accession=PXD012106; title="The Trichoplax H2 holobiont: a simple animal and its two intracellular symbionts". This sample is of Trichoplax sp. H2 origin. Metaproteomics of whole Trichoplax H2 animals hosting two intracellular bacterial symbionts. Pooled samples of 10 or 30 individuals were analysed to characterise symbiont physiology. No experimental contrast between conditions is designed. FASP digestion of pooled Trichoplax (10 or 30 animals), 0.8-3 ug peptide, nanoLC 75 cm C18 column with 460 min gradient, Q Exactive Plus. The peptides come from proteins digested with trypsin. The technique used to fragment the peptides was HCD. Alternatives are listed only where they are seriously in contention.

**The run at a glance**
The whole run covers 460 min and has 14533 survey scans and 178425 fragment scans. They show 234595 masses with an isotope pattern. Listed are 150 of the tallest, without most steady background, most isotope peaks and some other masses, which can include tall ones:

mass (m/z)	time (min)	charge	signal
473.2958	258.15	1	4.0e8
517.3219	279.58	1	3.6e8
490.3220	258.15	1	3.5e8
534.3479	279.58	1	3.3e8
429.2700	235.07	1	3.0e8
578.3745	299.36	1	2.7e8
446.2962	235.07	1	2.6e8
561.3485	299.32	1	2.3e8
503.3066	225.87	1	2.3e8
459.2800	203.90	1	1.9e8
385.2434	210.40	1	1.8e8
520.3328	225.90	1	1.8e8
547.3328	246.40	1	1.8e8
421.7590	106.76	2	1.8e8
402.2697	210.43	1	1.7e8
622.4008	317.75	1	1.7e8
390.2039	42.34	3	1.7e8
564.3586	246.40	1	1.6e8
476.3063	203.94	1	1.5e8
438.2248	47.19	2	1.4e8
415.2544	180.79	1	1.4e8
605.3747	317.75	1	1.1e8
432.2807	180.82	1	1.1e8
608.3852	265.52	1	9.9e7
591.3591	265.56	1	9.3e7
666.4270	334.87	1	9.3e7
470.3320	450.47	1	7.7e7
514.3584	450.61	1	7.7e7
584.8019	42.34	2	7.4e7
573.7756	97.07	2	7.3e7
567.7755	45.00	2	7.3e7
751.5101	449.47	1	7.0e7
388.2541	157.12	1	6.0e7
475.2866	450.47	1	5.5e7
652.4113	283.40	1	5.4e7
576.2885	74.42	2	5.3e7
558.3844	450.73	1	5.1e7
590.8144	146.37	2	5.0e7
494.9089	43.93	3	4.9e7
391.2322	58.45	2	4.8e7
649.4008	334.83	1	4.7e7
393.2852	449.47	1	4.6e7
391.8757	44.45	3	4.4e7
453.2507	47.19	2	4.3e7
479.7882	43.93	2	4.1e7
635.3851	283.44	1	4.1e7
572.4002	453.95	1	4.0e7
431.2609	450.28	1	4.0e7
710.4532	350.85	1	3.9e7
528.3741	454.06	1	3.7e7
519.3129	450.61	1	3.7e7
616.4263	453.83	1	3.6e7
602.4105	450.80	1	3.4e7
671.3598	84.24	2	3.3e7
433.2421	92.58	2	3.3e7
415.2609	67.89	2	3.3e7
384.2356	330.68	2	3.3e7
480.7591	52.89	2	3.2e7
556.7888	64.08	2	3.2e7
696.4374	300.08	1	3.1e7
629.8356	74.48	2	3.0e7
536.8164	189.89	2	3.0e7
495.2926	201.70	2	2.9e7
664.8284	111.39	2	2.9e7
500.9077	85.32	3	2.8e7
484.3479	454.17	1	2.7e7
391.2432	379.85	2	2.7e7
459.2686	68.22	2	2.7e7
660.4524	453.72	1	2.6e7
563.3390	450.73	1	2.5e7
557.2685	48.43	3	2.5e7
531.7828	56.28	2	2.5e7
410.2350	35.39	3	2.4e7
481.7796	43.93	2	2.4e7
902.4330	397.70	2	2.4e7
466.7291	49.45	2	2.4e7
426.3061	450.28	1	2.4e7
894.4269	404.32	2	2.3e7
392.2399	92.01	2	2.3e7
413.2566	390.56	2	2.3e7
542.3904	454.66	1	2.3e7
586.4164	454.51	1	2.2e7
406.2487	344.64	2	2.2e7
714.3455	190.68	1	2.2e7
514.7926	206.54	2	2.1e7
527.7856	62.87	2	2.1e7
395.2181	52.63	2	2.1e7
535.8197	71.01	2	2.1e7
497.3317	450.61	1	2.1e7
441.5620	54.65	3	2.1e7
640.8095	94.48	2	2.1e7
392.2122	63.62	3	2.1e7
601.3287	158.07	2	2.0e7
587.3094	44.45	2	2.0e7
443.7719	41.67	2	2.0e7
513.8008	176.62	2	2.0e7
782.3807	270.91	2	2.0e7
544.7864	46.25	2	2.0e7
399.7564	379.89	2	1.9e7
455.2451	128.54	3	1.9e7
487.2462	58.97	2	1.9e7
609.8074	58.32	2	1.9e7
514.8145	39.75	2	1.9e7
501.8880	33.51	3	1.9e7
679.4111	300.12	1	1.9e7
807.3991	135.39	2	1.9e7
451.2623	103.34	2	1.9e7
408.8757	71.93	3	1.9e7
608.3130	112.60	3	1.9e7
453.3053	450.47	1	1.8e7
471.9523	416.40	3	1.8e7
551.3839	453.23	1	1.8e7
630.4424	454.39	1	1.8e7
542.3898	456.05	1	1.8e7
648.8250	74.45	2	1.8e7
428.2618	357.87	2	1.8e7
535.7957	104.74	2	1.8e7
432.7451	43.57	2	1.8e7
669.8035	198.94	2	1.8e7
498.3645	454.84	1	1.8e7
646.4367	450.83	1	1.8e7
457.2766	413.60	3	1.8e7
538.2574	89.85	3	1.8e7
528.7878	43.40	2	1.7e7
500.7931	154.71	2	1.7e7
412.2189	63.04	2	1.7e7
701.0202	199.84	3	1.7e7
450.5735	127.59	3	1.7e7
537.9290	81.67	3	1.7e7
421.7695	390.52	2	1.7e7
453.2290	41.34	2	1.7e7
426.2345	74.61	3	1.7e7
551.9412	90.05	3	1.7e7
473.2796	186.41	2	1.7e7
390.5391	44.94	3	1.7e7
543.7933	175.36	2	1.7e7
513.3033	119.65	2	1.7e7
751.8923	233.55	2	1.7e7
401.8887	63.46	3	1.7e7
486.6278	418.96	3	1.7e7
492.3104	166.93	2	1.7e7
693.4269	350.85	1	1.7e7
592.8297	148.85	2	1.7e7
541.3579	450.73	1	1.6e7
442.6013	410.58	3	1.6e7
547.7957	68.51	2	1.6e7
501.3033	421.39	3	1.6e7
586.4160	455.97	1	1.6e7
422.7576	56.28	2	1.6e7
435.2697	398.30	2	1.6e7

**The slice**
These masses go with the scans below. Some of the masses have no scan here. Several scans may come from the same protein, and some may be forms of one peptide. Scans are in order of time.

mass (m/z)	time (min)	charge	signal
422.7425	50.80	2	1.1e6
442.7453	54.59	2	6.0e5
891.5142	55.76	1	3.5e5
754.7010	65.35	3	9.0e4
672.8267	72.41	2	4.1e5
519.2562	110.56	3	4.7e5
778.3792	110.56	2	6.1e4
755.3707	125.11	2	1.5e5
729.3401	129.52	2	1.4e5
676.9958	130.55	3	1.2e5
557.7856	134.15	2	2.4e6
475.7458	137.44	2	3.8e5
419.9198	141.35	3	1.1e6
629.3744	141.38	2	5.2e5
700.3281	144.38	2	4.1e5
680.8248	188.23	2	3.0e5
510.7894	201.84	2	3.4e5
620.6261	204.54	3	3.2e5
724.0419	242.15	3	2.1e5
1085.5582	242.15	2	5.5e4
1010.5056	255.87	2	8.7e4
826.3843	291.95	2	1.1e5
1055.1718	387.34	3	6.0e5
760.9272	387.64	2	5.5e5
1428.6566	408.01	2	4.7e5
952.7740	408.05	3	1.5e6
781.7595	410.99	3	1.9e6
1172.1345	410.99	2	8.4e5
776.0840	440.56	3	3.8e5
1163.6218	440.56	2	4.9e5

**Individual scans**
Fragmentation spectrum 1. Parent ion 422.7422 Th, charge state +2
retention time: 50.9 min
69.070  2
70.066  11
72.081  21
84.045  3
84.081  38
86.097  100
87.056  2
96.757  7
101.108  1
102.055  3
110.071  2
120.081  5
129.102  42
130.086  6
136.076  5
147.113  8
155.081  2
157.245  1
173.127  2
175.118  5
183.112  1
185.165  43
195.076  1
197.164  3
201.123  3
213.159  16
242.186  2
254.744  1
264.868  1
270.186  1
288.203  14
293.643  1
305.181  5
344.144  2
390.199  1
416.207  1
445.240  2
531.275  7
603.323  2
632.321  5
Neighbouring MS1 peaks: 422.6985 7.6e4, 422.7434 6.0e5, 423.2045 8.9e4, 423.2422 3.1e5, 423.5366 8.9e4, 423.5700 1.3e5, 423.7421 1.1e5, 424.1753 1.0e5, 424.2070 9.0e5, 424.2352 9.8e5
Peptide: IVTPEGTK
Posterior probability: 0.60
Source protein: Acetyltransferase component of pyruvate dehydrogenase complex (TRIADDRAFT_50632, B3S488, Trichoplax adhaerens), if the peptide is right
Peak annotations:
ion	m/z
Imm-P	70.07
Imm-V	72.08
Imm-E-H2O	84.05
Imm-K-NH3	84.08
Imm-L/I	86.10
Imm-K	101.11
Imm-E	102.06
y1-H2O	129.10
y1-NH3	130.09
y1	147.11
internal VT-CO	173.13
internal VT-H2O	183.11
a2	185.17
internal VT	201.12
b2	213.16
y3	305.18
y5	531.28
y6	632.32

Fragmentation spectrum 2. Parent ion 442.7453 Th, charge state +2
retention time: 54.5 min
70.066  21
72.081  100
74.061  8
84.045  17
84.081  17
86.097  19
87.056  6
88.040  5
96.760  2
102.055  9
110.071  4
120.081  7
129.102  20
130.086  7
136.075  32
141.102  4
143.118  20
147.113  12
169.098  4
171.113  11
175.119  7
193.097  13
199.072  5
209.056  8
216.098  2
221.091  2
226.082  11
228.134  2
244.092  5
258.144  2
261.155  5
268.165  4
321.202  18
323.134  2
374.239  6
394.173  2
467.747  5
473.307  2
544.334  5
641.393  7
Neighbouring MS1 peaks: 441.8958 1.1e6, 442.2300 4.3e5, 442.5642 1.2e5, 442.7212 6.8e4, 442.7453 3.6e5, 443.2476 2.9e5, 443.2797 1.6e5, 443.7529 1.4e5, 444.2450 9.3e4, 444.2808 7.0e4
Peptide: ENPAVLNK
Posterior probability: 0.99
Source protein: Trehalase (TRIADDRAFT_64009, B3RZE8, Trichoplax adhaerens)
Peak annotations:
ion	m/z
Imm-P	70.07
Imm-V	72.08
Imm-E-H2O	84.05
Imm-K-NH3	84.08
Imm-L/I	86.10
Imm-N	87.06
a1	102.06
y1-H2O	129.10
y1-NH3	130.09
internal PA-CO	141.10
internal AV-CO	143.12
y1	147.11
internal PA	169.10
internal AV	171.11
a2	216.10
b2-H2O	226.08
internal LN	228.13
b2	244.09
y2	261.16
internal PAV	268.17
y6++	321.20
b3-H2O	323.13
y3	374.24
b4-H2O	394.17
y4	473.31
y6	641.39

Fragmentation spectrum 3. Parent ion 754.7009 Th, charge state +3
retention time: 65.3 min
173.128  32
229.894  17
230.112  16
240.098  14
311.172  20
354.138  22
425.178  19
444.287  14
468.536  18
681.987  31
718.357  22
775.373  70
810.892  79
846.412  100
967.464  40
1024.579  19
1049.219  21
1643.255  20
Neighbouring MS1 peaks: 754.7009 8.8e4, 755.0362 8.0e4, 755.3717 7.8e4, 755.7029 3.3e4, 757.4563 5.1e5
Peptide: VTQNQAASNSSVNKDNNLAMR
Posterior probability: 0.90
Source protein: Cilia- and flagella-associated protein 36 (TRIADDRAFT_57098, B3S0M0, Trichoplax adhaerens)
Peak annotations:
ion	m/z
a2	173.13
internal TQ	230.11
b3-H2O	311.17
y14++	775.37
y15++	810.89
y16++	846.41
y18++	967.46

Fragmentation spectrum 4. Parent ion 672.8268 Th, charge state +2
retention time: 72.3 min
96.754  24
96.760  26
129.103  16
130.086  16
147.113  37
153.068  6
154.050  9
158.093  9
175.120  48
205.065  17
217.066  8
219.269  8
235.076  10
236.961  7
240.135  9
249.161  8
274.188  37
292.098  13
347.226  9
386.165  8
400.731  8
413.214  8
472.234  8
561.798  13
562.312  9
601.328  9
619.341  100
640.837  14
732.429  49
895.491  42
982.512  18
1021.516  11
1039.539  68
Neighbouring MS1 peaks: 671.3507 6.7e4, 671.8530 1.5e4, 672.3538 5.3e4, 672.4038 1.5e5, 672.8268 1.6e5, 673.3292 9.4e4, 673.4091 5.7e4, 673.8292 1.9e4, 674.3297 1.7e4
Peptide: ASM[+15.9949]GSYIGSQTVK
Posterior probability: 0.99
Source protein: Proteasome subunit beta (TRIADDRAFT_55706, B3RVM5, Trichoplax adhaerens)
Peak annotations:
ion	m/z
y1-H2O	129.10
y1-NH3	130.09
y1	147.11
internal M[+15.9949]G	205.07
internal SM[+15.9949]-H2O	217.07
internal SM[+15.9949]	235.08
internal SM[+15.9949]G	292.10
y3	347.23
b5-CH4SO	386.17
y5	562.31
y6-H2O	601.33
y6	619.34
y7	732.43
y8	895.49
y9	982.51
y10-H2O	1021.52
y10	1039.54

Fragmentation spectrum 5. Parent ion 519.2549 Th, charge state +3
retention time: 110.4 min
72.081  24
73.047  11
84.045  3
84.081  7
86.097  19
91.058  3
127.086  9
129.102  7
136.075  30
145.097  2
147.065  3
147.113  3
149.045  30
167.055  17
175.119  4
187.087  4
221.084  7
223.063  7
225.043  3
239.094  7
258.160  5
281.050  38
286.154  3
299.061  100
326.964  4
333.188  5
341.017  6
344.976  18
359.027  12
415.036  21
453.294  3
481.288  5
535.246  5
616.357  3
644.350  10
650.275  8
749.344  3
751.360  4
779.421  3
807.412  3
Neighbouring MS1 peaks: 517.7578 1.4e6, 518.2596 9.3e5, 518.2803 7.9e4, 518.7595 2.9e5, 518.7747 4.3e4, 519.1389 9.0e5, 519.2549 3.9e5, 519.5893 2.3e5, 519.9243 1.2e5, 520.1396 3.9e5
Peptide: RGPGLYYVDSDGTR
Posterior probability: 0.99
Source protein: Proteasome subunit beta (TRIADDRAFT_55706, B3RVM5, Trichoplax adhaerens)
Peak annotations:
ion	m/z
Imm-V	72.08
Imm-L/I	86.10
Imm-Y	136.08
y1	175.12
y3	333.19
a5	453.29
b5	481.29
y5	535.25
a6	616.36
b6	644.35
y6	650.28
y7	749.34
a7	779.42
b7	807.41

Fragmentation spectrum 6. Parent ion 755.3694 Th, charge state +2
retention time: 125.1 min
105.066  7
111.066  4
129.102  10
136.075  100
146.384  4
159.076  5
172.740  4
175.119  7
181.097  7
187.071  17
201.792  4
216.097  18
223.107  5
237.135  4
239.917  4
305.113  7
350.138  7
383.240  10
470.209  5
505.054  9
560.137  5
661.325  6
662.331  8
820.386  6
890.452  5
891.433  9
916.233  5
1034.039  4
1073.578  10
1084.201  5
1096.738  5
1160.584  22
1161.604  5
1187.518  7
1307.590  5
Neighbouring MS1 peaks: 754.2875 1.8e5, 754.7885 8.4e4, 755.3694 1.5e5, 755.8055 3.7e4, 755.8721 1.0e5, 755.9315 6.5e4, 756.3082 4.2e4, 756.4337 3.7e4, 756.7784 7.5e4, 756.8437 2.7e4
Peptide: DAYSGGSVNLYHVK
Posterior probability: 0.90
Source protein: Proteasome subunit beta (TRIADDRAFT_55706, B3RVM5, Trichoplax adhaerens)
Peak annotations:
ion	m/z
y1-H2O	129.10
Imm-Y	136.08
a2	159.08
b2	187.07
internal HV	237.14
b3	350.14
y3	383.24
y12++	662.33
y10	1073.58
y11	1160.58

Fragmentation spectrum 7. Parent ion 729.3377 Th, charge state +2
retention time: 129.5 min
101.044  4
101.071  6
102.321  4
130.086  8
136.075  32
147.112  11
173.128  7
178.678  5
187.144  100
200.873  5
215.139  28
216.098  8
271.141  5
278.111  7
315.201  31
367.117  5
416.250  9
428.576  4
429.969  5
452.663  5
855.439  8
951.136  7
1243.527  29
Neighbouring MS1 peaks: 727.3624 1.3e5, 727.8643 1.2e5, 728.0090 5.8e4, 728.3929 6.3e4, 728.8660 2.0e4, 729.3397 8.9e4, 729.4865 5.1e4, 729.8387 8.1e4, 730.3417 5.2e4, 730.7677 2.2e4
Peptide: TIYNENC[+57.0215]FTPAK
Posterior probability: 0.90
Source protein: Uncharacterized protein (TRIADDRAFT_19638, B3RK70, Trichoplax adhaerens)
Peak annotations:
ion	m/z
y1-NH3	130.09
Imm-Y	136.08
y1	147.11
a2	187.14
b2	215.14
internal YN	278.11
y3	315.20
y4	416.25
y10	1243.53

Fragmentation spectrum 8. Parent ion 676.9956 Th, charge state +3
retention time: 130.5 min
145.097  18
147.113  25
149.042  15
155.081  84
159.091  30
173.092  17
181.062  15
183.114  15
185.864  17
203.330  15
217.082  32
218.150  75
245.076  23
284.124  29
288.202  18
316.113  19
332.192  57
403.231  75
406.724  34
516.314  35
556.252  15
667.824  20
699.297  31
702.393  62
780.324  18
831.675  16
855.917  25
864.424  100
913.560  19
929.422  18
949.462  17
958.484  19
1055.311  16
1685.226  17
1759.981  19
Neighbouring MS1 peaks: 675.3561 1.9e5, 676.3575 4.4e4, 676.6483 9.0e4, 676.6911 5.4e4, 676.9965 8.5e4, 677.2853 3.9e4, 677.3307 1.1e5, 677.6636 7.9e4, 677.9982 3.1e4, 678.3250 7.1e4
Peptide: ATEPDRNTDAGAQWLANAK
Posterior probability: 0.90
Source protein: Cilia- and flagella-associated protein 36 (TRIADDRAFT_57098, B3S0M0, Trichoplax adhaerens)
Peak annotations:
ion	m/z
a2	145.10
y1	147.11
b2-H2O	155.08
Imm-W	159.09
b2	173.09
internal TD	217.08
y2	218.15
b3-H2O	284.12
y3	332.19
y4	403.23
y5	516.31
y6	702.39
y16-NH3++	855.92
y16++	864.42

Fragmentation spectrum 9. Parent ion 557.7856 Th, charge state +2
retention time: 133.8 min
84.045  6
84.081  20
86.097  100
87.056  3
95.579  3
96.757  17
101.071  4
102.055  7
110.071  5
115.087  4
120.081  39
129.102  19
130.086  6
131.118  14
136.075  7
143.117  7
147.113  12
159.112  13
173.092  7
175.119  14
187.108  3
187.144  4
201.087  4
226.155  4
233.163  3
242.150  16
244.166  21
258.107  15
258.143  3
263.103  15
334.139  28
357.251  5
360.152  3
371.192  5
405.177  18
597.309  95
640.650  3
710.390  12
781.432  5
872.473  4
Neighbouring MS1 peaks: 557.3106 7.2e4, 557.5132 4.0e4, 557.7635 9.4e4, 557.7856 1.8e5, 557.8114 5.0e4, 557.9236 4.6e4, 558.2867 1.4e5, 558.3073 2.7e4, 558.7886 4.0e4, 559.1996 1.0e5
Peptide: FDAAIPGNPGR
Posterior probability: 0.99
Source protein: Trehalase (TRIADDRAFT_64009, B3RZE8, Trichoplax adhaerens)
Peak annotations:
ion	m/z
Imm-L/I	86.10
Imm-N	87.06
Imm-F	120.08
y1	175.12
internal DAA	258.11
b2	263.10
b3	334.14
internal DAAI	371.19
b4	405.18
y6	597.31
y7	710.39
y8	781.43

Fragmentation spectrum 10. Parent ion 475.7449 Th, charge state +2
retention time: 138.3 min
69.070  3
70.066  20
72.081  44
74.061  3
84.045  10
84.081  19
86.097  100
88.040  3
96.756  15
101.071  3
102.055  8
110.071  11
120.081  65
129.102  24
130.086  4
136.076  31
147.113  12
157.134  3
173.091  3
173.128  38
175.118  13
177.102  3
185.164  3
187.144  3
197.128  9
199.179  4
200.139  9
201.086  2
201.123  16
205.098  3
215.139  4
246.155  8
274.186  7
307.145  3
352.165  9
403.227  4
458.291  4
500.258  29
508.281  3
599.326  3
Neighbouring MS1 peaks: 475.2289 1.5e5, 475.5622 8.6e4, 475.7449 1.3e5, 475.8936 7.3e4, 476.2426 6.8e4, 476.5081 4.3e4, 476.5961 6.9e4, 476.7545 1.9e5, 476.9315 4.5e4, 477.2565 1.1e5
Peptide: FGFVPNGGR
Posterior probability: 0.90
Source protein: Trehalase (TRIADDRAFT_64009, B3RZE8, Trichoplax adhaerens)
Peak annotations:
ion	m/z
Imm-P	70.07
Imm-V	72.08
Imm-F	120.08
y1	175.12
a2	177.10
b2	205.10
b3	352.17
y5	500.26
y6	599.33

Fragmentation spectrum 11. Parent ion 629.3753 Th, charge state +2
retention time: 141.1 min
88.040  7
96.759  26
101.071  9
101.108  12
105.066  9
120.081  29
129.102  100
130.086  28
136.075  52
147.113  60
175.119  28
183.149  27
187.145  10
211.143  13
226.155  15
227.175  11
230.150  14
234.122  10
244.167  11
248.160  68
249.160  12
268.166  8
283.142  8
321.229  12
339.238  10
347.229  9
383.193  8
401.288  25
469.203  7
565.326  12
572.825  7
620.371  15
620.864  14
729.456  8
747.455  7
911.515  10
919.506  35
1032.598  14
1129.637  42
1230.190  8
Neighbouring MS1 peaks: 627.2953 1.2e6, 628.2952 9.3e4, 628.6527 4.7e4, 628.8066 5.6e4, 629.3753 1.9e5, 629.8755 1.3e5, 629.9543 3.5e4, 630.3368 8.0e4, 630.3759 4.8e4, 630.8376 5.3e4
Peptide: KPIGDLSSIVTK
Posterior probability: 0.99
Source protein: Trehalase (TRIADDRAFT_64009, B3RZE8, Trichoplax adhaerens)
Peak annotations:
ion	m/z
Imm-D	88.04
a1	101.11
y1-H2O	129.10
y1-NH3	130.09
y1	147.11
internal PI-CO	183.15
internal PI	211.14
b2	226.16
y2-H2O	230.15
y2	248.16
internal PIG	268.17
b3-H2O	321.23
b3	339.24
y3	347.23
internal PIGD	383.19
y11++	565.33
prec-H2O++	620.37
prec-NH3++	620.86
y7-H2O	729.46
y7	747.46
b9	911.52
y9	919.51
y10	1032.60
y11	1129.64

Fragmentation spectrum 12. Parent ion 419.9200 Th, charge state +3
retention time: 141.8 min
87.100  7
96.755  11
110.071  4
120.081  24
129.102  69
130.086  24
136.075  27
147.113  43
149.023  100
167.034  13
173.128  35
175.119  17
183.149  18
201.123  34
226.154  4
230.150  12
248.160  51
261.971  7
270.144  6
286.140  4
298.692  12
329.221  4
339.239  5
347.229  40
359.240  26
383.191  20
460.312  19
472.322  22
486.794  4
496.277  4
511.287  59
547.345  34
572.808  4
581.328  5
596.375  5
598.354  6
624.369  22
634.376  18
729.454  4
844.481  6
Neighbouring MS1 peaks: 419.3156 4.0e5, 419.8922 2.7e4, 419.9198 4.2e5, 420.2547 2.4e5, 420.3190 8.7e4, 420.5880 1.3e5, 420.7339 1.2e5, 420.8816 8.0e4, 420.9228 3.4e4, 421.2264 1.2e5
Same neutral mass as scan 11, at another charge. Shared peaks include that scan's b2, b3, y1, y2 and y3.
Peptide: KPIGDLSSIVTK
Posterior probability: 0.99
Source protein: Trehalase (TRIADDRAFT_64009, B3RZE8, Trichoplax adhaerens)
Peak annotations:
ion	m/z
y1-H2O	129.10
y1-NH3	130.09
y1	147.11
internal LS-CO	173.13
internal LS	201.12
b2	226.15
y2-H2O	230.15
y2	248.16
internal IGD	286.14
y3-H2O	329.22
b3	339.24
y3	347.23
internal PIGD	383.19
y4	460.31
internal PIGDL	496.28
b5	511.29
y5	547.35
a6	596.38
b6	624.37
y6	634.38
y7-H2O	729.45
y8-H2O	844.48

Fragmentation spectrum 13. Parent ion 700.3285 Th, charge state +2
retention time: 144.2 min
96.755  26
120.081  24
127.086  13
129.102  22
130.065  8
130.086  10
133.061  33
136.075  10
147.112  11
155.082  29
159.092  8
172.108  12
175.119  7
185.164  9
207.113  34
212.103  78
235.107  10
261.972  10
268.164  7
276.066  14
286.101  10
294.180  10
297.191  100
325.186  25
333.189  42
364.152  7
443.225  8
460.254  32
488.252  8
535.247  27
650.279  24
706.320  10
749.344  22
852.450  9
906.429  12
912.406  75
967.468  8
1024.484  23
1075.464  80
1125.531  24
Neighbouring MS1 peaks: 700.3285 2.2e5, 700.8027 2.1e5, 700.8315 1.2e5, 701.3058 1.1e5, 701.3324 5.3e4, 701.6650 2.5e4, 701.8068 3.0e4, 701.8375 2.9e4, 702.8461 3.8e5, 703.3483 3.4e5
Relative to scan 5, the neutral mass is about 156.10 Da lighter. The peaks in common include that scan's y1, y3, y5, y6 and y7. Shifted by that mass: that scan's b5 to 325.19 (b4 here), b6 to 488.25 (b5 here).
Peptide: GPGLYYVDSDGTR
Posterior probability: 0.99
Source protein: Proteasome subunit beta (TRIADDRAFT_55706, B3RVM5, Trichoplax adhaerens)
Peak annotations:
ion	m/z
a2	127.09
Imm-Y	136.08
b2	155.08
y1	175.12
b3	212.10
internal PGL	268.16
a4	297.19
b4	325.19
y3	333.19
a5	460.25
b5	488.25
y5	535.25
y6	650.28
y7	749.34
y8	912.41
y9	1075.46

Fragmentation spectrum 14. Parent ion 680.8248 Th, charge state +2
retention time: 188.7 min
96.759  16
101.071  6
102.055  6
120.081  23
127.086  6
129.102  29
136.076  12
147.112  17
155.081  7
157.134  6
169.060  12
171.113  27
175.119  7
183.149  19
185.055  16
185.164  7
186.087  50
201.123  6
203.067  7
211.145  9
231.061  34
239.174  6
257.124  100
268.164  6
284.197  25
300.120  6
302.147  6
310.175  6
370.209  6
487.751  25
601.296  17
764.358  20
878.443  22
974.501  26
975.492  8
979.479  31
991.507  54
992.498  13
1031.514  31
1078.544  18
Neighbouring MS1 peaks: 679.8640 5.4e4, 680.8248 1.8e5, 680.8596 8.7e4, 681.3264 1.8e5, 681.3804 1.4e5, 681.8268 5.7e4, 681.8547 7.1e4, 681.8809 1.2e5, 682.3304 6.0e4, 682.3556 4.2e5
Peptide: DDVGPLYYQYK
Posterior probability: 0.99
Source protein: Proteasome subunit beta (TRIADDRAFT_55706, B3RVM5, Trichoplax adhaerens)
Peak annotations:
ion	m/z
Imm-Q	101.07
y1-H2O	129.10
Imm-Y	136.08
y1	147.11
a2	203.07
b2	231.06
internal GPL	268.16
y2	310.18
y7++	487.75
y4	601.30
y5	764.36
y7	974.50
y8	1031.51

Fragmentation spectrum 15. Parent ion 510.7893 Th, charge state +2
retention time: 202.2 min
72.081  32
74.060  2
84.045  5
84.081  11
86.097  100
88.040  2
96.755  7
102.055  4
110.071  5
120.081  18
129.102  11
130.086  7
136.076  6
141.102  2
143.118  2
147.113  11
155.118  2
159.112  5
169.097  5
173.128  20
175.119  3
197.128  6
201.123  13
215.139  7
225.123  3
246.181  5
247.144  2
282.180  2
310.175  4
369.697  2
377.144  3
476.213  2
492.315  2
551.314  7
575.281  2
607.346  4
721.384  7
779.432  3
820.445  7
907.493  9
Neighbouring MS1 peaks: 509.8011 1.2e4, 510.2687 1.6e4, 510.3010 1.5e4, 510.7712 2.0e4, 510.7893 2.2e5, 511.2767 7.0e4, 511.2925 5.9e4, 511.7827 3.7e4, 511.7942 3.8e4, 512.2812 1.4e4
Peptide: LSVNDFVVK
Posterior probability: 0.99
Source protein: Acetyltransferase component of pyruvate dehydrogenase complex (TRIADDRAFT_50632, B3S488, Trichoplax adhaerens)
Peak annotations:
ion	m/z
Imm-V	72.08
Imm-K-NH3	84.08
Imm-L/I	86.10
Imm-D	88.04
Imm-F	120.08
y1-H2O	129.10
y1-NH3	130.09
y1	147.11
a2	173.13
b2	201.12
y2	246.18
internal FV	247.14
b3-H2O	282.18
internal NDF	377.14
internal VNDF	476.21
y4	492.32
y5	607.35
y6	721.38
y7	820.45
y8	907.49

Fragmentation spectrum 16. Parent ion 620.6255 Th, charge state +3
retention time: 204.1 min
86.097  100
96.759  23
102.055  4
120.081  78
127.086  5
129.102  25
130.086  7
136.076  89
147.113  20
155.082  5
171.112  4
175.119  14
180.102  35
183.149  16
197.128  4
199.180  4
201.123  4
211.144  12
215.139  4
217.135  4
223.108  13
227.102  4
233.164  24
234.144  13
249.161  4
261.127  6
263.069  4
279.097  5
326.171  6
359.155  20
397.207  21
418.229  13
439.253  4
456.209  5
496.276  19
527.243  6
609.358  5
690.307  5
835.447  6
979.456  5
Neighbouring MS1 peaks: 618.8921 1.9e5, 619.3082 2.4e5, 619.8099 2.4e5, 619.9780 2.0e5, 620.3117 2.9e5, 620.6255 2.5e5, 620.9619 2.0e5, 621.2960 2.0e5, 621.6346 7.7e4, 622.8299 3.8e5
Peptide: KDDPFSYDGPEIVYSK
Posterior probability: 0.99
Source protein: Nucleosome assembly protein 1-like 4 (TRIADDRAFT_32481, B3SAQ7, Trichoplax adhaerens)
Peak annotations:
ion	m/z
Imm-L/I	86.10
Imm-E	102.06
Imm-F	120.08
internal GP-CO	127.09
y1-H2O	129.10
y1-NH3	130.09
Imm-Y	136.08
y1	147.11
internal GP	155.08
b2-NH3	227.10
y2	234.14
internal YD	279.10
b3	359.16
y3	397.21
y7++	418.23
internal PEIV	439.25
b4	456.21
y4	496.28
y5	609.36
b6	690.31
y7	835.45

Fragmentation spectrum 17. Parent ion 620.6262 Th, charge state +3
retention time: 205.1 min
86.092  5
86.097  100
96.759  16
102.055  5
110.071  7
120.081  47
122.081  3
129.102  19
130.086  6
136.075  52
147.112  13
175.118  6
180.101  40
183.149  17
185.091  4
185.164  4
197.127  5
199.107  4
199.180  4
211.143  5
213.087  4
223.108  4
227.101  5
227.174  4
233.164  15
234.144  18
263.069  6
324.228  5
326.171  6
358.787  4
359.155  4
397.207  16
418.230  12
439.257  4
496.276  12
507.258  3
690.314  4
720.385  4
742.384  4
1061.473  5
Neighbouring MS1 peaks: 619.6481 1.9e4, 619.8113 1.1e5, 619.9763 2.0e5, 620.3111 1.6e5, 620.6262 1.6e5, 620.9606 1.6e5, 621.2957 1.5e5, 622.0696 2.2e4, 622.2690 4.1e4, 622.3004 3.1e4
Same precursor as scan 16. Shared peaks include that scan's b3, b6, y1, y2, y3, y4 and y7++.
Peptide: KDDPFSYDGPEIVYSK
Posterior probability: 0.90
Source protein: Nucleosome assembly protein 1-like 4 (TRIADDRAFT_32481, B3SAQ7, Trichoplax adhaerens)
Peak annotations:
ion	m/z
Imm-L/I	86.10
Imm-E	102.06
Imm-F	120.08
y1-H2O	129.10
y1-NH3	130.09
Imm-Y	136.08
y1	147.11
internal DP-CO	185.09
y3++	199.11
internal DP	213.09
b2-NH3	227.10
y2	234.14
b3	359.16
y3	397.21
y7++	418.23
internal PEIV	439.26
y4	496.28
b6	690.31
y6-H2O	720.39

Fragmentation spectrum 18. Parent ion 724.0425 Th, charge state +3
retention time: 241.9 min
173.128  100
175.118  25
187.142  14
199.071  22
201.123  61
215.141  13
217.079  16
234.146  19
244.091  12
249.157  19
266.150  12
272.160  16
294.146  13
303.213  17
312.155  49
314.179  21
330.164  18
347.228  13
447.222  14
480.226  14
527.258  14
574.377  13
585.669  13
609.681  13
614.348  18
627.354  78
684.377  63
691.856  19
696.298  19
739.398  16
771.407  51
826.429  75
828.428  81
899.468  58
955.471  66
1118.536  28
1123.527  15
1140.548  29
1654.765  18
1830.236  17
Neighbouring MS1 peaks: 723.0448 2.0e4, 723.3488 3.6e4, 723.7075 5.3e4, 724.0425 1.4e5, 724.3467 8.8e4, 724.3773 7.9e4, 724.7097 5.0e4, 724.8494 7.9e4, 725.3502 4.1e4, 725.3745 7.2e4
Peptide: SIASEQGVDLASIAGSGPGGQIR
Posterior probability: 0.90
Source protein: Acetyltransferase component of pyruvate dehydrogenase complex (TRIADDRAFT_50632, B3S488, Trichoplax adhaerens)
Peak annotations:
ion	m/z
a2	173.13
y1	175.12
b2	201.12
b3	272.16
y6++	314.18
y6	627.35
y7	684.38
y8	771.41
y9	828.43
y10	899.47
b12-H2O	1140.55
Probably co-isolated: ESLYESFSSAISK [z=2] - b2 217.08, y2 234.15, b3 330.16, y3 347.23, y7 739.40, y8 826.43, y9 955.47, y10 1118.54

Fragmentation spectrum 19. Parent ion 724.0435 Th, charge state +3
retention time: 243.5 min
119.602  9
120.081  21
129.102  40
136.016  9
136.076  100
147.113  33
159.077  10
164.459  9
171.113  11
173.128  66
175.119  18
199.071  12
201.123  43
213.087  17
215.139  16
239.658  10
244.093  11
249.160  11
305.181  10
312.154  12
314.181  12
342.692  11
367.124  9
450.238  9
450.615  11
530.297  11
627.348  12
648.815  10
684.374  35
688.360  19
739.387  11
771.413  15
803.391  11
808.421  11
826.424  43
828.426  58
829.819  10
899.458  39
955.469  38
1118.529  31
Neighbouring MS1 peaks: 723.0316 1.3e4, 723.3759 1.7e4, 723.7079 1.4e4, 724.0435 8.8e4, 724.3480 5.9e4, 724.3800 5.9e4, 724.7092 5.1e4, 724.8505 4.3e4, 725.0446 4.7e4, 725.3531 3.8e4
The same precursor as scan 18, but 2 min later. Shared peaks include scan 18's b2, y1, y6, y6++, y7, y8, y9 and y10.
Peptide: SIASEQGVDLASIAGSGPGGQIR
Posterior probability: 0.90
Source protein: Acetyltransferase component of pyruvate dehydrogenase complex (TRIADDRAFT_50632, B3S488, Trichoplax adhaerens)
Peak annotations:
ion	m/z
a2	173.13
y1	175.12
b2	201.12
y6++	314.18
y7++	342.69
y10++	450.24
y5	530.30
y6	627.35
y7	684.37
y8	771.41
y9	828.43
y10	899.46

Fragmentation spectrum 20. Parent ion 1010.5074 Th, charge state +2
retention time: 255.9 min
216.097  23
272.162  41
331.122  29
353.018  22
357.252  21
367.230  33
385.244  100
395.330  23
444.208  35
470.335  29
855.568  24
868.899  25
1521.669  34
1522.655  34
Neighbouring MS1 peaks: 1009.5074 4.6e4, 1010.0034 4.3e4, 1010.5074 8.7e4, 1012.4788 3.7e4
Peptide: NTDLLSSM[+15.9949]IQADDEPILK with an M+1 precursor
Posterior probability: 0.60
Source protein: Nucleosome assembly protein 1-like 4 (TRIADDRAFT_32481, B3SAQ7, Trichoplax adhaerens), if the peptide is right
Peak annotations:
ion	m/z
b2	216.10
b3	331.12
b4	444.21
y4	470.34

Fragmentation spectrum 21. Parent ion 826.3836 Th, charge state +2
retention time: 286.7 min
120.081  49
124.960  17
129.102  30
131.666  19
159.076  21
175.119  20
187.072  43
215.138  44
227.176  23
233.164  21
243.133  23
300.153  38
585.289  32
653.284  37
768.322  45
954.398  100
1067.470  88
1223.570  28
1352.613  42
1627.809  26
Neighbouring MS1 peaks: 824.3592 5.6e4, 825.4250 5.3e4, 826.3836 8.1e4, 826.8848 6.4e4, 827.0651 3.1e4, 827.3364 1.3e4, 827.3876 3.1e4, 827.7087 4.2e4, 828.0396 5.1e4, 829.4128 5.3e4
Peptide: DAIEGVLWDEYEGR
Posterior probability: 0.99
Source protein: Trehalase (TRIADDRAFT_64009, B3RZE8, Trichoplax adhaerens)
Peak annotations:
ion	m/z
a2	159.08
y1	175.12
b2	187.07
internal IE-CO	215.14
internal IE	243.13
b3	300.15
b6	585.29
y5	653.28
y6	768.32
y7	954.40
y8	1067.47
y10	1223.57
y11	1352.61

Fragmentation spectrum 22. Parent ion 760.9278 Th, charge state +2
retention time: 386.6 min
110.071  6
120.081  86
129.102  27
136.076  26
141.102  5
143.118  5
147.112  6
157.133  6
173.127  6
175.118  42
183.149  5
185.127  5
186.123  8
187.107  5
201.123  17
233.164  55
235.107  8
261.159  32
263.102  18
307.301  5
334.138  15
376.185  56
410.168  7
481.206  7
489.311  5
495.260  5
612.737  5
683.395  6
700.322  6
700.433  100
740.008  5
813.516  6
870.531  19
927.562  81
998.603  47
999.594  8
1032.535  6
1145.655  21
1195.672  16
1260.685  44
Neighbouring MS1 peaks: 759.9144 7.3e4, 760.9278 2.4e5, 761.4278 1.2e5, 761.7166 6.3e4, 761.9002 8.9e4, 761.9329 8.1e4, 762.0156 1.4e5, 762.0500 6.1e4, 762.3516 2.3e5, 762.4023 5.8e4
Peptide: IFDFAGGIPTTLLR
Posterior probability: 0.99
Source protein: Trehalase (TRIADDRAFT_64009, B3RZE8, Trichoplax adhaerens)
Peak annotations:
ion	m/z
Imm-F	120.08
y1	175.12
a2	233.16
internal FD-CO	235.11
b2	261.16
internal FD	263.10
internal DFA	334.14
b3	376.19
internal FDF	410.17
internal FDFA	481.21
y6	700.43
y7	813.52
y8	870.53
y9	927.56
y10	998.60
y11	1145.66
y12	1260.69

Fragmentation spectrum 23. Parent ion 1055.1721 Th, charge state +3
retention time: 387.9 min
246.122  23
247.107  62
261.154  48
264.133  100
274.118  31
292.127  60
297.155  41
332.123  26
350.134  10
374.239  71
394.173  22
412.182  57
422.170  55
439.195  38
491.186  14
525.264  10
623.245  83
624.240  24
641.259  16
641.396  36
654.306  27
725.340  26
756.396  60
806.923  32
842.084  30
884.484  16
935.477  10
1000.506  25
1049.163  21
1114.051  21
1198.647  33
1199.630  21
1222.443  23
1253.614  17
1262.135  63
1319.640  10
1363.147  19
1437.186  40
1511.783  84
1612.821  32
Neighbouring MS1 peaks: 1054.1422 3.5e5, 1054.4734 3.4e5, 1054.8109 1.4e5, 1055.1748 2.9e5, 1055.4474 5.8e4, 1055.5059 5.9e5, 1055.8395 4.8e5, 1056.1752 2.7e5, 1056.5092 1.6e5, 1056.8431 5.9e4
Relative to scan 2, the neutral mass is about 2279.02 Da heavier. The peaks in common include that scan's y2, y3 and y6.
Peptide: QYFSDPAQDLEAWTPTDWKENPAVLNK
Posterior probability: 0.99
Source protein: Trehalase (TRIADDRAFT_64009, B3RZE8, Trichoplax adhaerens)
Peak annotations:
ion	m/z
y2	261.15
a2	264.13
b2-H2O	274.12
b2	292.13
internal PAQ	297.16
internal FSD-H2O	332.12
internal FSD	350.13
y3	374.24
internal DPAQ	412.18
b3-NH3	422.17
b3	439.20
internal PAQDL	525.26
b5-H2O	623.25
b5-NH3	624.24
b5	641.26
y6	641.40
internal PAQDLE	654.31
y13++	756.40
y14++	806.92
y8	884.48
y16++	935.48
prec-H2O+++	1049.16
y19++	1114.05
y10	1198.65
y22-NH3++	1253.61
y22++	1262.14
y23++	1319.64
y24++	1363.15
y13	1511.78
y14	1612.82

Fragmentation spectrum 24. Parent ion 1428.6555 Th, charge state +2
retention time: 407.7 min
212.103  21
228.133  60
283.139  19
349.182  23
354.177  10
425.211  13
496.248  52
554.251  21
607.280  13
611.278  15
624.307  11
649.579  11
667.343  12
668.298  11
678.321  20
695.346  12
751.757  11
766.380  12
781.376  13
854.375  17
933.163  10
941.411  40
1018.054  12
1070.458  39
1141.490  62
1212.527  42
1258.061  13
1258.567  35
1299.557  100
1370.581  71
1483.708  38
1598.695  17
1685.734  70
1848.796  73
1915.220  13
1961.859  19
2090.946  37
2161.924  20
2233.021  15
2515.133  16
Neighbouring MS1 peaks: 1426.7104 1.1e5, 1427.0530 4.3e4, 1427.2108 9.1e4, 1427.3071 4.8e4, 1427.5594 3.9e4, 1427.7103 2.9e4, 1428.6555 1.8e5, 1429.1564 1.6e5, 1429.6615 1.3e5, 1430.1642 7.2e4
Peptide: NLNPNAAAELYSDIASAAESGWDFSSR
Posterior probability: 0.99
Source protein: Trehalase (TRIADDRAFT_64009, B3RZE8, Trichoplax adhaerens)
Peak annotations:
ion	m/z
internal NP	212.10
b2	228.13
internal PNA	283.14
y3	349.18
internal PNAA	354.18
internal PNAAA	425.21
y4	496.25
internal PNAAAE	554.25
b6-NH3	607.28
y5	611.28
b6	624.31
b7-NH3	678.32
b7	695.35
b8	766.38
y7	854.38
y8	941.41
y9	1070.46
y10	1141.49
y11	1212.53
y24++	1258.06
y24++ iso1	1258.57
y12	1299.56
y13	1370.58
y15	1598.70
y16	1685.73
y17	1848.80
y18	1961.86
y19	2090.95
y21	2233.02
y24	2515.13

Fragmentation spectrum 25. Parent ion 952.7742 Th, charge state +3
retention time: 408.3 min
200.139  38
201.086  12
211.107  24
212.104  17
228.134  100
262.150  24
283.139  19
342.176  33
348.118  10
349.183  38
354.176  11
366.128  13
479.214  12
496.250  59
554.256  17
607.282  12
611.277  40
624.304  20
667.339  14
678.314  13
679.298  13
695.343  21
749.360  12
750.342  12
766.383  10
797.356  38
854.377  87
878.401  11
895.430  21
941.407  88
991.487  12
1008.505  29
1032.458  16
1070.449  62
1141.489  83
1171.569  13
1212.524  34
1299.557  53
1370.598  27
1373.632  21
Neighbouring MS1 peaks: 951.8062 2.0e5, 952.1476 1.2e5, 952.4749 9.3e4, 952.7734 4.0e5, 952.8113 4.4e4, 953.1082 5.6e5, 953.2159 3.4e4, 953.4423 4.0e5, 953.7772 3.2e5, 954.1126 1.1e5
Same neutral mass as scan 24, at another charge. Shared peaks include scan 24's y5, y7, y8, y9, y10, y11, y12 and y13.
Peptide: NLNPNAAAELYSDIASAAESGWDFSSR
Posterior probability: 0.99
Source protein: Trehalase (TRIADDRAFT_64009, B3RZE8, Trichoplax adhaerens)
Peak annotations:
ion	m/z
a2	200.14
internal AE	201.09
b2-NH3	211.11
internal NP	212.10
b2	228.13
y2	262.15
internal PNA	283.14
b3	342.18
internal YSD-H2O	348.12
y3	349.18
internal PNAA	354.18
internal YSD	366.13
internal LYSD	479.21
y4	496.25
internal PNAAAE	554.26
b6-NH3	607.28
y5	611.28
b6	624.30
b7-NH3	678.31
b7	695.34
b8-NH3	749.36
b8	766.38
y6	797.36
y7	854.38
b9-NH3	878.40
b9	895.43
y8	941.41
b10-NH3	991.49
b10	1008.51
y9	1070.45
y10	1141.49
b11	1171.57
y11	1212.52
y12	1299.56
y13	1370.60
b13	1373.63

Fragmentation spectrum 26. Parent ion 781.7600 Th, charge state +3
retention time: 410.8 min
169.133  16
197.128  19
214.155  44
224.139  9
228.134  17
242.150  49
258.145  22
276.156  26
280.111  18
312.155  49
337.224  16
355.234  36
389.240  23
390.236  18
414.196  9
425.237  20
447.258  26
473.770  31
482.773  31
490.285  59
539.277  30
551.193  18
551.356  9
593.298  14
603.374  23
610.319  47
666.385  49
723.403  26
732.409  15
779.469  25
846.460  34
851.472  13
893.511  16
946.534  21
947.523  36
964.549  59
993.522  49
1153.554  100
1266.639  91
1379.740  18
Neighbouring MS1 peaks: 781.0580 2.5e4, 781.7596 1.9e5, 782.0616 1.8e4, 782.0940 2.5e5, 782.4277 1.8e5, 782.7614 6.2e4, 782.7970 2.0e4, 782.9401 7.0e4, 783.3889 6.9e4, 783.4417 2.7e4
Peptide: QIIPVDLNAILC[+57.0215]FNELTLEK
Posterior probability: 0.99
Source protein: Trehalase (TRIADDRAFT_64009, B3RZE8, Trichoplax adhaerens)
Peak annotations:
ion	m/z
internal PV-CO	169.13
internal PV	197.13
a2	214.16
b2-H2O	224.14
internal LN	228.13
b2	242.15
y2-H2O	258.15
y2	276.16
internal PVD	312.16
b3-H2O	337.22
b3	355.23
y3	389.24
internal DLNA	414.20
internal IPVD	425.24
y4	490.29
internal C[+57.0215]FNE	551.19
b5	551.36
y5	603.37
internal PVDLNA	610.32
b6	666.39
y6	732.41
b7	779.47
y7	846.46
b8	893.51
b9-H2O	946.53
b9-NH3	947.52
b9	964.55
y8	993.52
y9	1153.55
y10	1266.64
y11	1379.74

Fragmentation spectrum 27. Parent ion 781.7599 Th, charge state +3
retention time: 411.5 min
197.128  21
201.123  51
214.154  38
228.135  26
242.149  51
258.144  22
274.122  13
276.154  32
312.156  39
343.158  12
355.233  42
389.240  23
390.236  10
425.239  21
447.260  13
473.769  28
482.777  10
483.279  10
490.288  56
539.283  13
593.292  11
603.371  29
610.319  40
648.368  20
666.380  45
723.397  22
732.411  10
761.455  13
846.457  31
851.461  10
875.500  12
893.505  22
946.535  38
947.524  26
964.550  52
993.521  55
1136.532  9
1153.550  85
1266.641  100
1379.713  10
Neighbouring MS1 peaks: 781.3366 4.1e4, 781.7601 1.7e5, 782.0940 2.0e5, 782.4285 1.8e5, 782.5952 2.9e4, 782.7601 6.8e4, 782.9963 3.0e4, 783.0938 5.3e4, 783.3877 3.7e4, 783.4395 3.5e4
The same precursor as scan 26. Shared peaks include scan 26's y4, y5, y6, y7, y8, y9, y10 and y11.
Peptide: QIIPVDLNAILC[+57.0215]FNELTLEK
Posterior probability: 0.99
Source protein: Trehalase (TRIADDRAFT_64009, B3RZE8, Trichoplax adhaerens)
Peak annotations:
ion	m/z
internal PV	197.13
a2	214.15
internal LN	228.14
b2	242.15
y2-H2O	258.14
internal LC[+57.0215]	274.12
y2	276.15
internal PVD	312.16
internal DLN	343.16
b3	355.23
y3	389.24
internal IPVD	425.24
y4	490.29
internal PVDLN	539.28
y5	603.37
internal PVDLNA	610.32
b6-H2O	648.37
b6	666.38
y6	732.41
b7-H2O	761.46
y7	846.46
b8-H2O	875.50
b8	893.51
b9-H2O	946.54
b9-NH3	947.52
b9	964.55
y8	993.52
y9-NH3	1136.53
y9	1153.55
y10	1266.64
y11	1379.71

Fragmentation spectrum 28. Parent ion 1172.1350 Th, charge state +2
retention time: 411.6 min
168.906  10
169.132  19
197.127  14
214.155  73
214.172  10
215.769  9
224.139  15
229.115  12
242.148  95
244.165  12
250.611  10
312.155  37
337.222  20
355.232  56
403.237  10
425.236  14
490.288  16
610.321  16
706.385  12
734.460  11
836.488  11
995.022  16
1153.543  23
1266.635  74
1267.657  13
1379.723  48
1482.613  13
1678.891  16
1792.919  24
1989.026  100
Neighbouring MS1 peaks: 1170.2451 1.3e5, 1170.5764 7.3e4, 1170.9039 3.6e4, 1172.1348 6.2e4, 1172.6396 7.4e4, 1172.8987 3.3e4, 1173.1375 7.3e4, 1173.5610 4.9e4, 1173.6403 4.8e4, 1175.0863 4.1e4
Same neutral mass as scan 27, in a different charge state and at about the same time. Shared peaks include that scan's b2, b3, y4, y9, y10 and y11.
Peptide: QIIPVDLNAILC[+57.0215]FNELTLEK
Posterior probability: 0.90
Source protein: Trehalase (TRIADDRAFT_64009, B3RZE8, Trichoplax adhaerens)
Peak annotations:
ion	m/z
internal PV-CO	169.13
internal PV	197.13
a2	214.16
b2-H2O	224.14
internal DL	229.12
b2	242.15
internal PVD	312.16
b3-H2O	337.22
b3	355.23
internal IPVD	425.24
y4	490.29
internal PVDLNA	610.32
y17++	995.02
y9	1153.54
y10	1266.64
y11	1379.72
y15	1792.92
y17	1989.03

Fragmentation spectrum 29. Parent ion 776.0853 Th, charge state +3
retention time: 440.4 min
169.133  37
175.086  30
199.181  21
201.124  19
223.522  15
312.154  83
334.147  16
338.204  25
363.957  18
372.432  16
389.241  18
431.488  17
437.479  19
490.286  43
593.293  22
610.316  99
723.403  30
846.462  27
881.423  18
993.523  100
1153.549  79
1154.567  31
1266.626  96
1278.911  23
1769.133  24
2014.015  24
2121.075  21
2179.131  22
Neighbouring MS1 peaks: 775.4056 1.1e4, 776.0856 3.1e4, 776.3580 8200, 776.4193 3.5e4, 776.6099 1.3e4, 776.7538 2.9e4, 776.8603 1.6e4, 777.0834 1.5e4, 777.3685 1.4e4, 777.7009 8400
Against scan 28, the neutral mass is about 17.02 Da lighter. The peaks in common include scan 28's y4, y9 and y10. Shifted by that mass: scan 28's b3 to 338.20.
Peptide: [-17.0265]-QIIPVDLNAILC[+57.0215]FNELTLEK
Posterior probability: 0.90
Source protein: Trehalase (TRIADDRAFT_64009, B3RZE8, Trichoplax adhaerens)
Peak annotations:
ion	m/z
internal PVD	312.15
b3	338.20
y3	389.24
y4	490.29
internal PVDLNA	610.32
y7	846.46
y8	993.52
y9	1153.55
y10	1266.63

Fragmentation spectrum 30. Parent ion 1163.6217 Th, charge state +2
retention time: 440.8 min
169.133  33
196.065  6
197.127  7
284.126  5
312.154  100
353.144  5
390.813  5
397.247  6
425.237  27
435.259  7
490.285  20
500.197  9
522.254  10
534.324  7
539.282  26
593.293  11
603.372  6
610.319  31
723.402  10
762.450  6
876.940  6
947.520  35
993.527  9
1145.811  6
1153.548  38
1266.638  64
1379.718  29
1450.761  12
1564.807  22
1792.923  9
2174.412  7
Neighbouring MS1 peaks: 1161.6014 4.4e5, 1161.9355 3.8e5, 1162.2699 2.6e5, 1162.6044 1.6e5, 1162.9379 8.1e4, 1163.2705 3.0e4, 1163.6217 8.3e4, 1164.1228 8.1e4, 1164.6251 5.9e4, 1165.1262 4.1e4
The same neutral mass as scan 29, in a different charge state and at about the same time. The peaks in common include scan 29's y4, y8, y9 and y10.
Peptide: [-17.0265]-QIIPVDLNAILC[+57.0215]FNELTLEK
Posterior probability: 0.99
Source protein: Trehalase (TRIADDRAFT_64009, B3RZE8, Trichoplax adhaerens)
Peak annotations:
ion	m/z
a2	197.13
internal PVD	312.15
internal IPVD	425.24
b4	435.26
y4	490.29
b5	534.32
internal PVDLN	539.28
y5	603.37
internal PVDLNA	610.32
b7	762.45
b9	947.52
y8	993.53
y9	1153.55
y10	1266.64
y11	1379.72
y12	1450.76
y13	1564.81
y15	1792.92

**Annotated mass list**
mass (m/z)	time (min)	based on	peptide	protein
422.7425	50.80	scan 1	IVTPEGTK (uncertain)	Acetyltransferase component of pyruvate dehydrogenase complex (B3S488), if the peptide is right
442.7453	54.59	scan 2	ENPAVLNK	Trehalase (B3RZE8)
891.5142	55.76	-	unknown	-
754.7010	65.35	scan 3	VTQNQAASNSSVNKDNNLAMR	Cilia- and flagella-associated protein 36 (B3S0M0)
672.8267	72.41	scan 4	ASM[+15.9949]GSYIGSQTVK	Proteasome subunit beta (B3RVM5)
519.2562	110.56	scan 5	RGPGLYYVDSDGTR	Proteasome subunit beta (B3RVM5)
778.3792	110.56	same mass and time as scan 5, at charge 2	RGPGLYYVDSDGTR	Proteasome subunit beta (B3RVM5)
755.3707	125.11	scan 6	DAYSGGSVNLYHVK	Proteasome subunit beta (B3RVM5)
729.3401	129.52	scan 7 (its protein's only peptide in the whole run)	TIYNENC[+57.0215]FTPAK	Uncharacterized protein (B3RK70) (rests on one peptide)
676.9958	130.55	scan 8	ATEPDRNTDAGAQWLANAK	Cilia- and flagella-associated protein 36 (B3S0M0)
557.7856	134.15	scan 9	FDAAIPGNPGR	Trehalase (B3RZE8)
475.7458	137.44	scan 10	FGFVPNGGR	Trehalase (B3RZE8)
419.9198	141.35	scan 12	KPIGDLSSIVTK	Trehalase (B3RZE8)
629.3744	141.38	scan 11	KPIGDLSSIVTK	Trehalase (B3RZE8)
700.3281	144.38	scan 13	GPGLYYVDSDGTR	Proteasome subunit beta (B3RVM5)
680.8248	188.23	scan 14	DDVGPLYYQYK	Proteasome subunit beta (B3RVM5)
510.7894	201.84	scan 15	LSVNDFVVK	Acetyltransferase component of pyruvate dehydrogenase complex (B3S488)
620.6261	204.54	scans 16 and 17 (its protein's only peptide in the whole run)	KDDPFSYDGPEIVYSK	Nucleosome assembly protein 1-like 4 (B3SAQ7) (rests on one peptide)
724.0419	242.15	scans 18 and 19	SIASEQGVDLASIAGSGPGGQIR	Acetyltransferase component of pyruvate dehydrogenase complex (B3S488)
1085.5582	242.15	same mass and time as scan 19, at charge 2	SIASEQGVDLASIAGSGPGGQIR	Acetyltransferase component of pyruvate dehydrogenase complex (B3S488)
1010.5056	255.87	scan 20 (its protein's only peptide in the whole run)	NTDLLSSM[+15.9949]IQADDEPILK with an M+1 precursor (uncertain)	Nucleosome assembly protein 1-like 4 (B3SAQ7), if the peptide is right (rests on one peptide)
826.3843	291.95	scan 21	DAIEGVLWDEYEGR	Trehalase (B3RZE8)
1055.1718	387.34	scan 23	QYFSDPAQDLEAWTPTDWKENPAVLNK	Trehalase (B3RZE8)
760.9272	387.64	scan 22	IFDFAGGIPTTLLR	Trehalase (B3RZE8)
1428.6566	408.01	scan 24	NLNPNAAAELYSDIASAAESGWDFSSR	Trehalase (B3RZE8)
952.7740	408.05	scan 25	NLNPNAAAELYSDIASAAESGWDFSSR	Trehalase (B3RZE8)
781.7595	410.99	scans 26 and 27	QIIPVDLNAILC[+57.0215]FNELTLEK	Trehalase (B3RZE8)
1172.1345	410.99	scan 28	QIIPVDLNAILC[+57.0215]FNELTLEK	Trehalase (B3RZE8)
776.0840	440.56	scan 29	[-17.0265]-QIIPVDLNAILC[+57.0215]FNELTLEK	Trehalase (B3RZE8)
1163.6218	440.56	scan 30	[-17.0265]-QIIPVDLNAILC[+57.0215]FNELTLEK	Trehalase (B3RZE8)

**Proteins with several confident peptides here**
- Scans 2, 9, 10, 11, 12, 21, 22, 23, 24, 25, 26, 27, 28, 29 and 30: 9 peptides of Trehalase (TRIADDRAFT_64009, B3RZE8, Trichoplax adhaerens). These scans cover residues 86-112, 201-209, 293-319, 323-354, 377-390, 440-453 and 512-522 of its 588 residues.
- Scans 3 and 8: 2 peptides of Cilia- and flagella-associated protein 36 (TRIADDRAFT_57098, B3S0M0, Trichoplax adhaerens). These scans cover residues 255-273 and 351-371 of its 389 residues.
- Scans 4, 5, 6, 13 and 14: 5 peptides of Proteasome subunit beta (TRIADDRAFT_55706, B3RVM5, Trichoplax adhaerens). These scans cover residues 93-105, 180-193, 240-253 and 263-273 of its 276 residues.
- Scans 15, 18 and 19: 2 peptides of Acetyltransferase component of pyruvate dehydrogenase complex (TRIADDRAFT_50632, B3S488, Trichoplax adhaerens). These scans cover residues 135-157 and 234-242 of its 408 residues. Scan 1 may belong here too.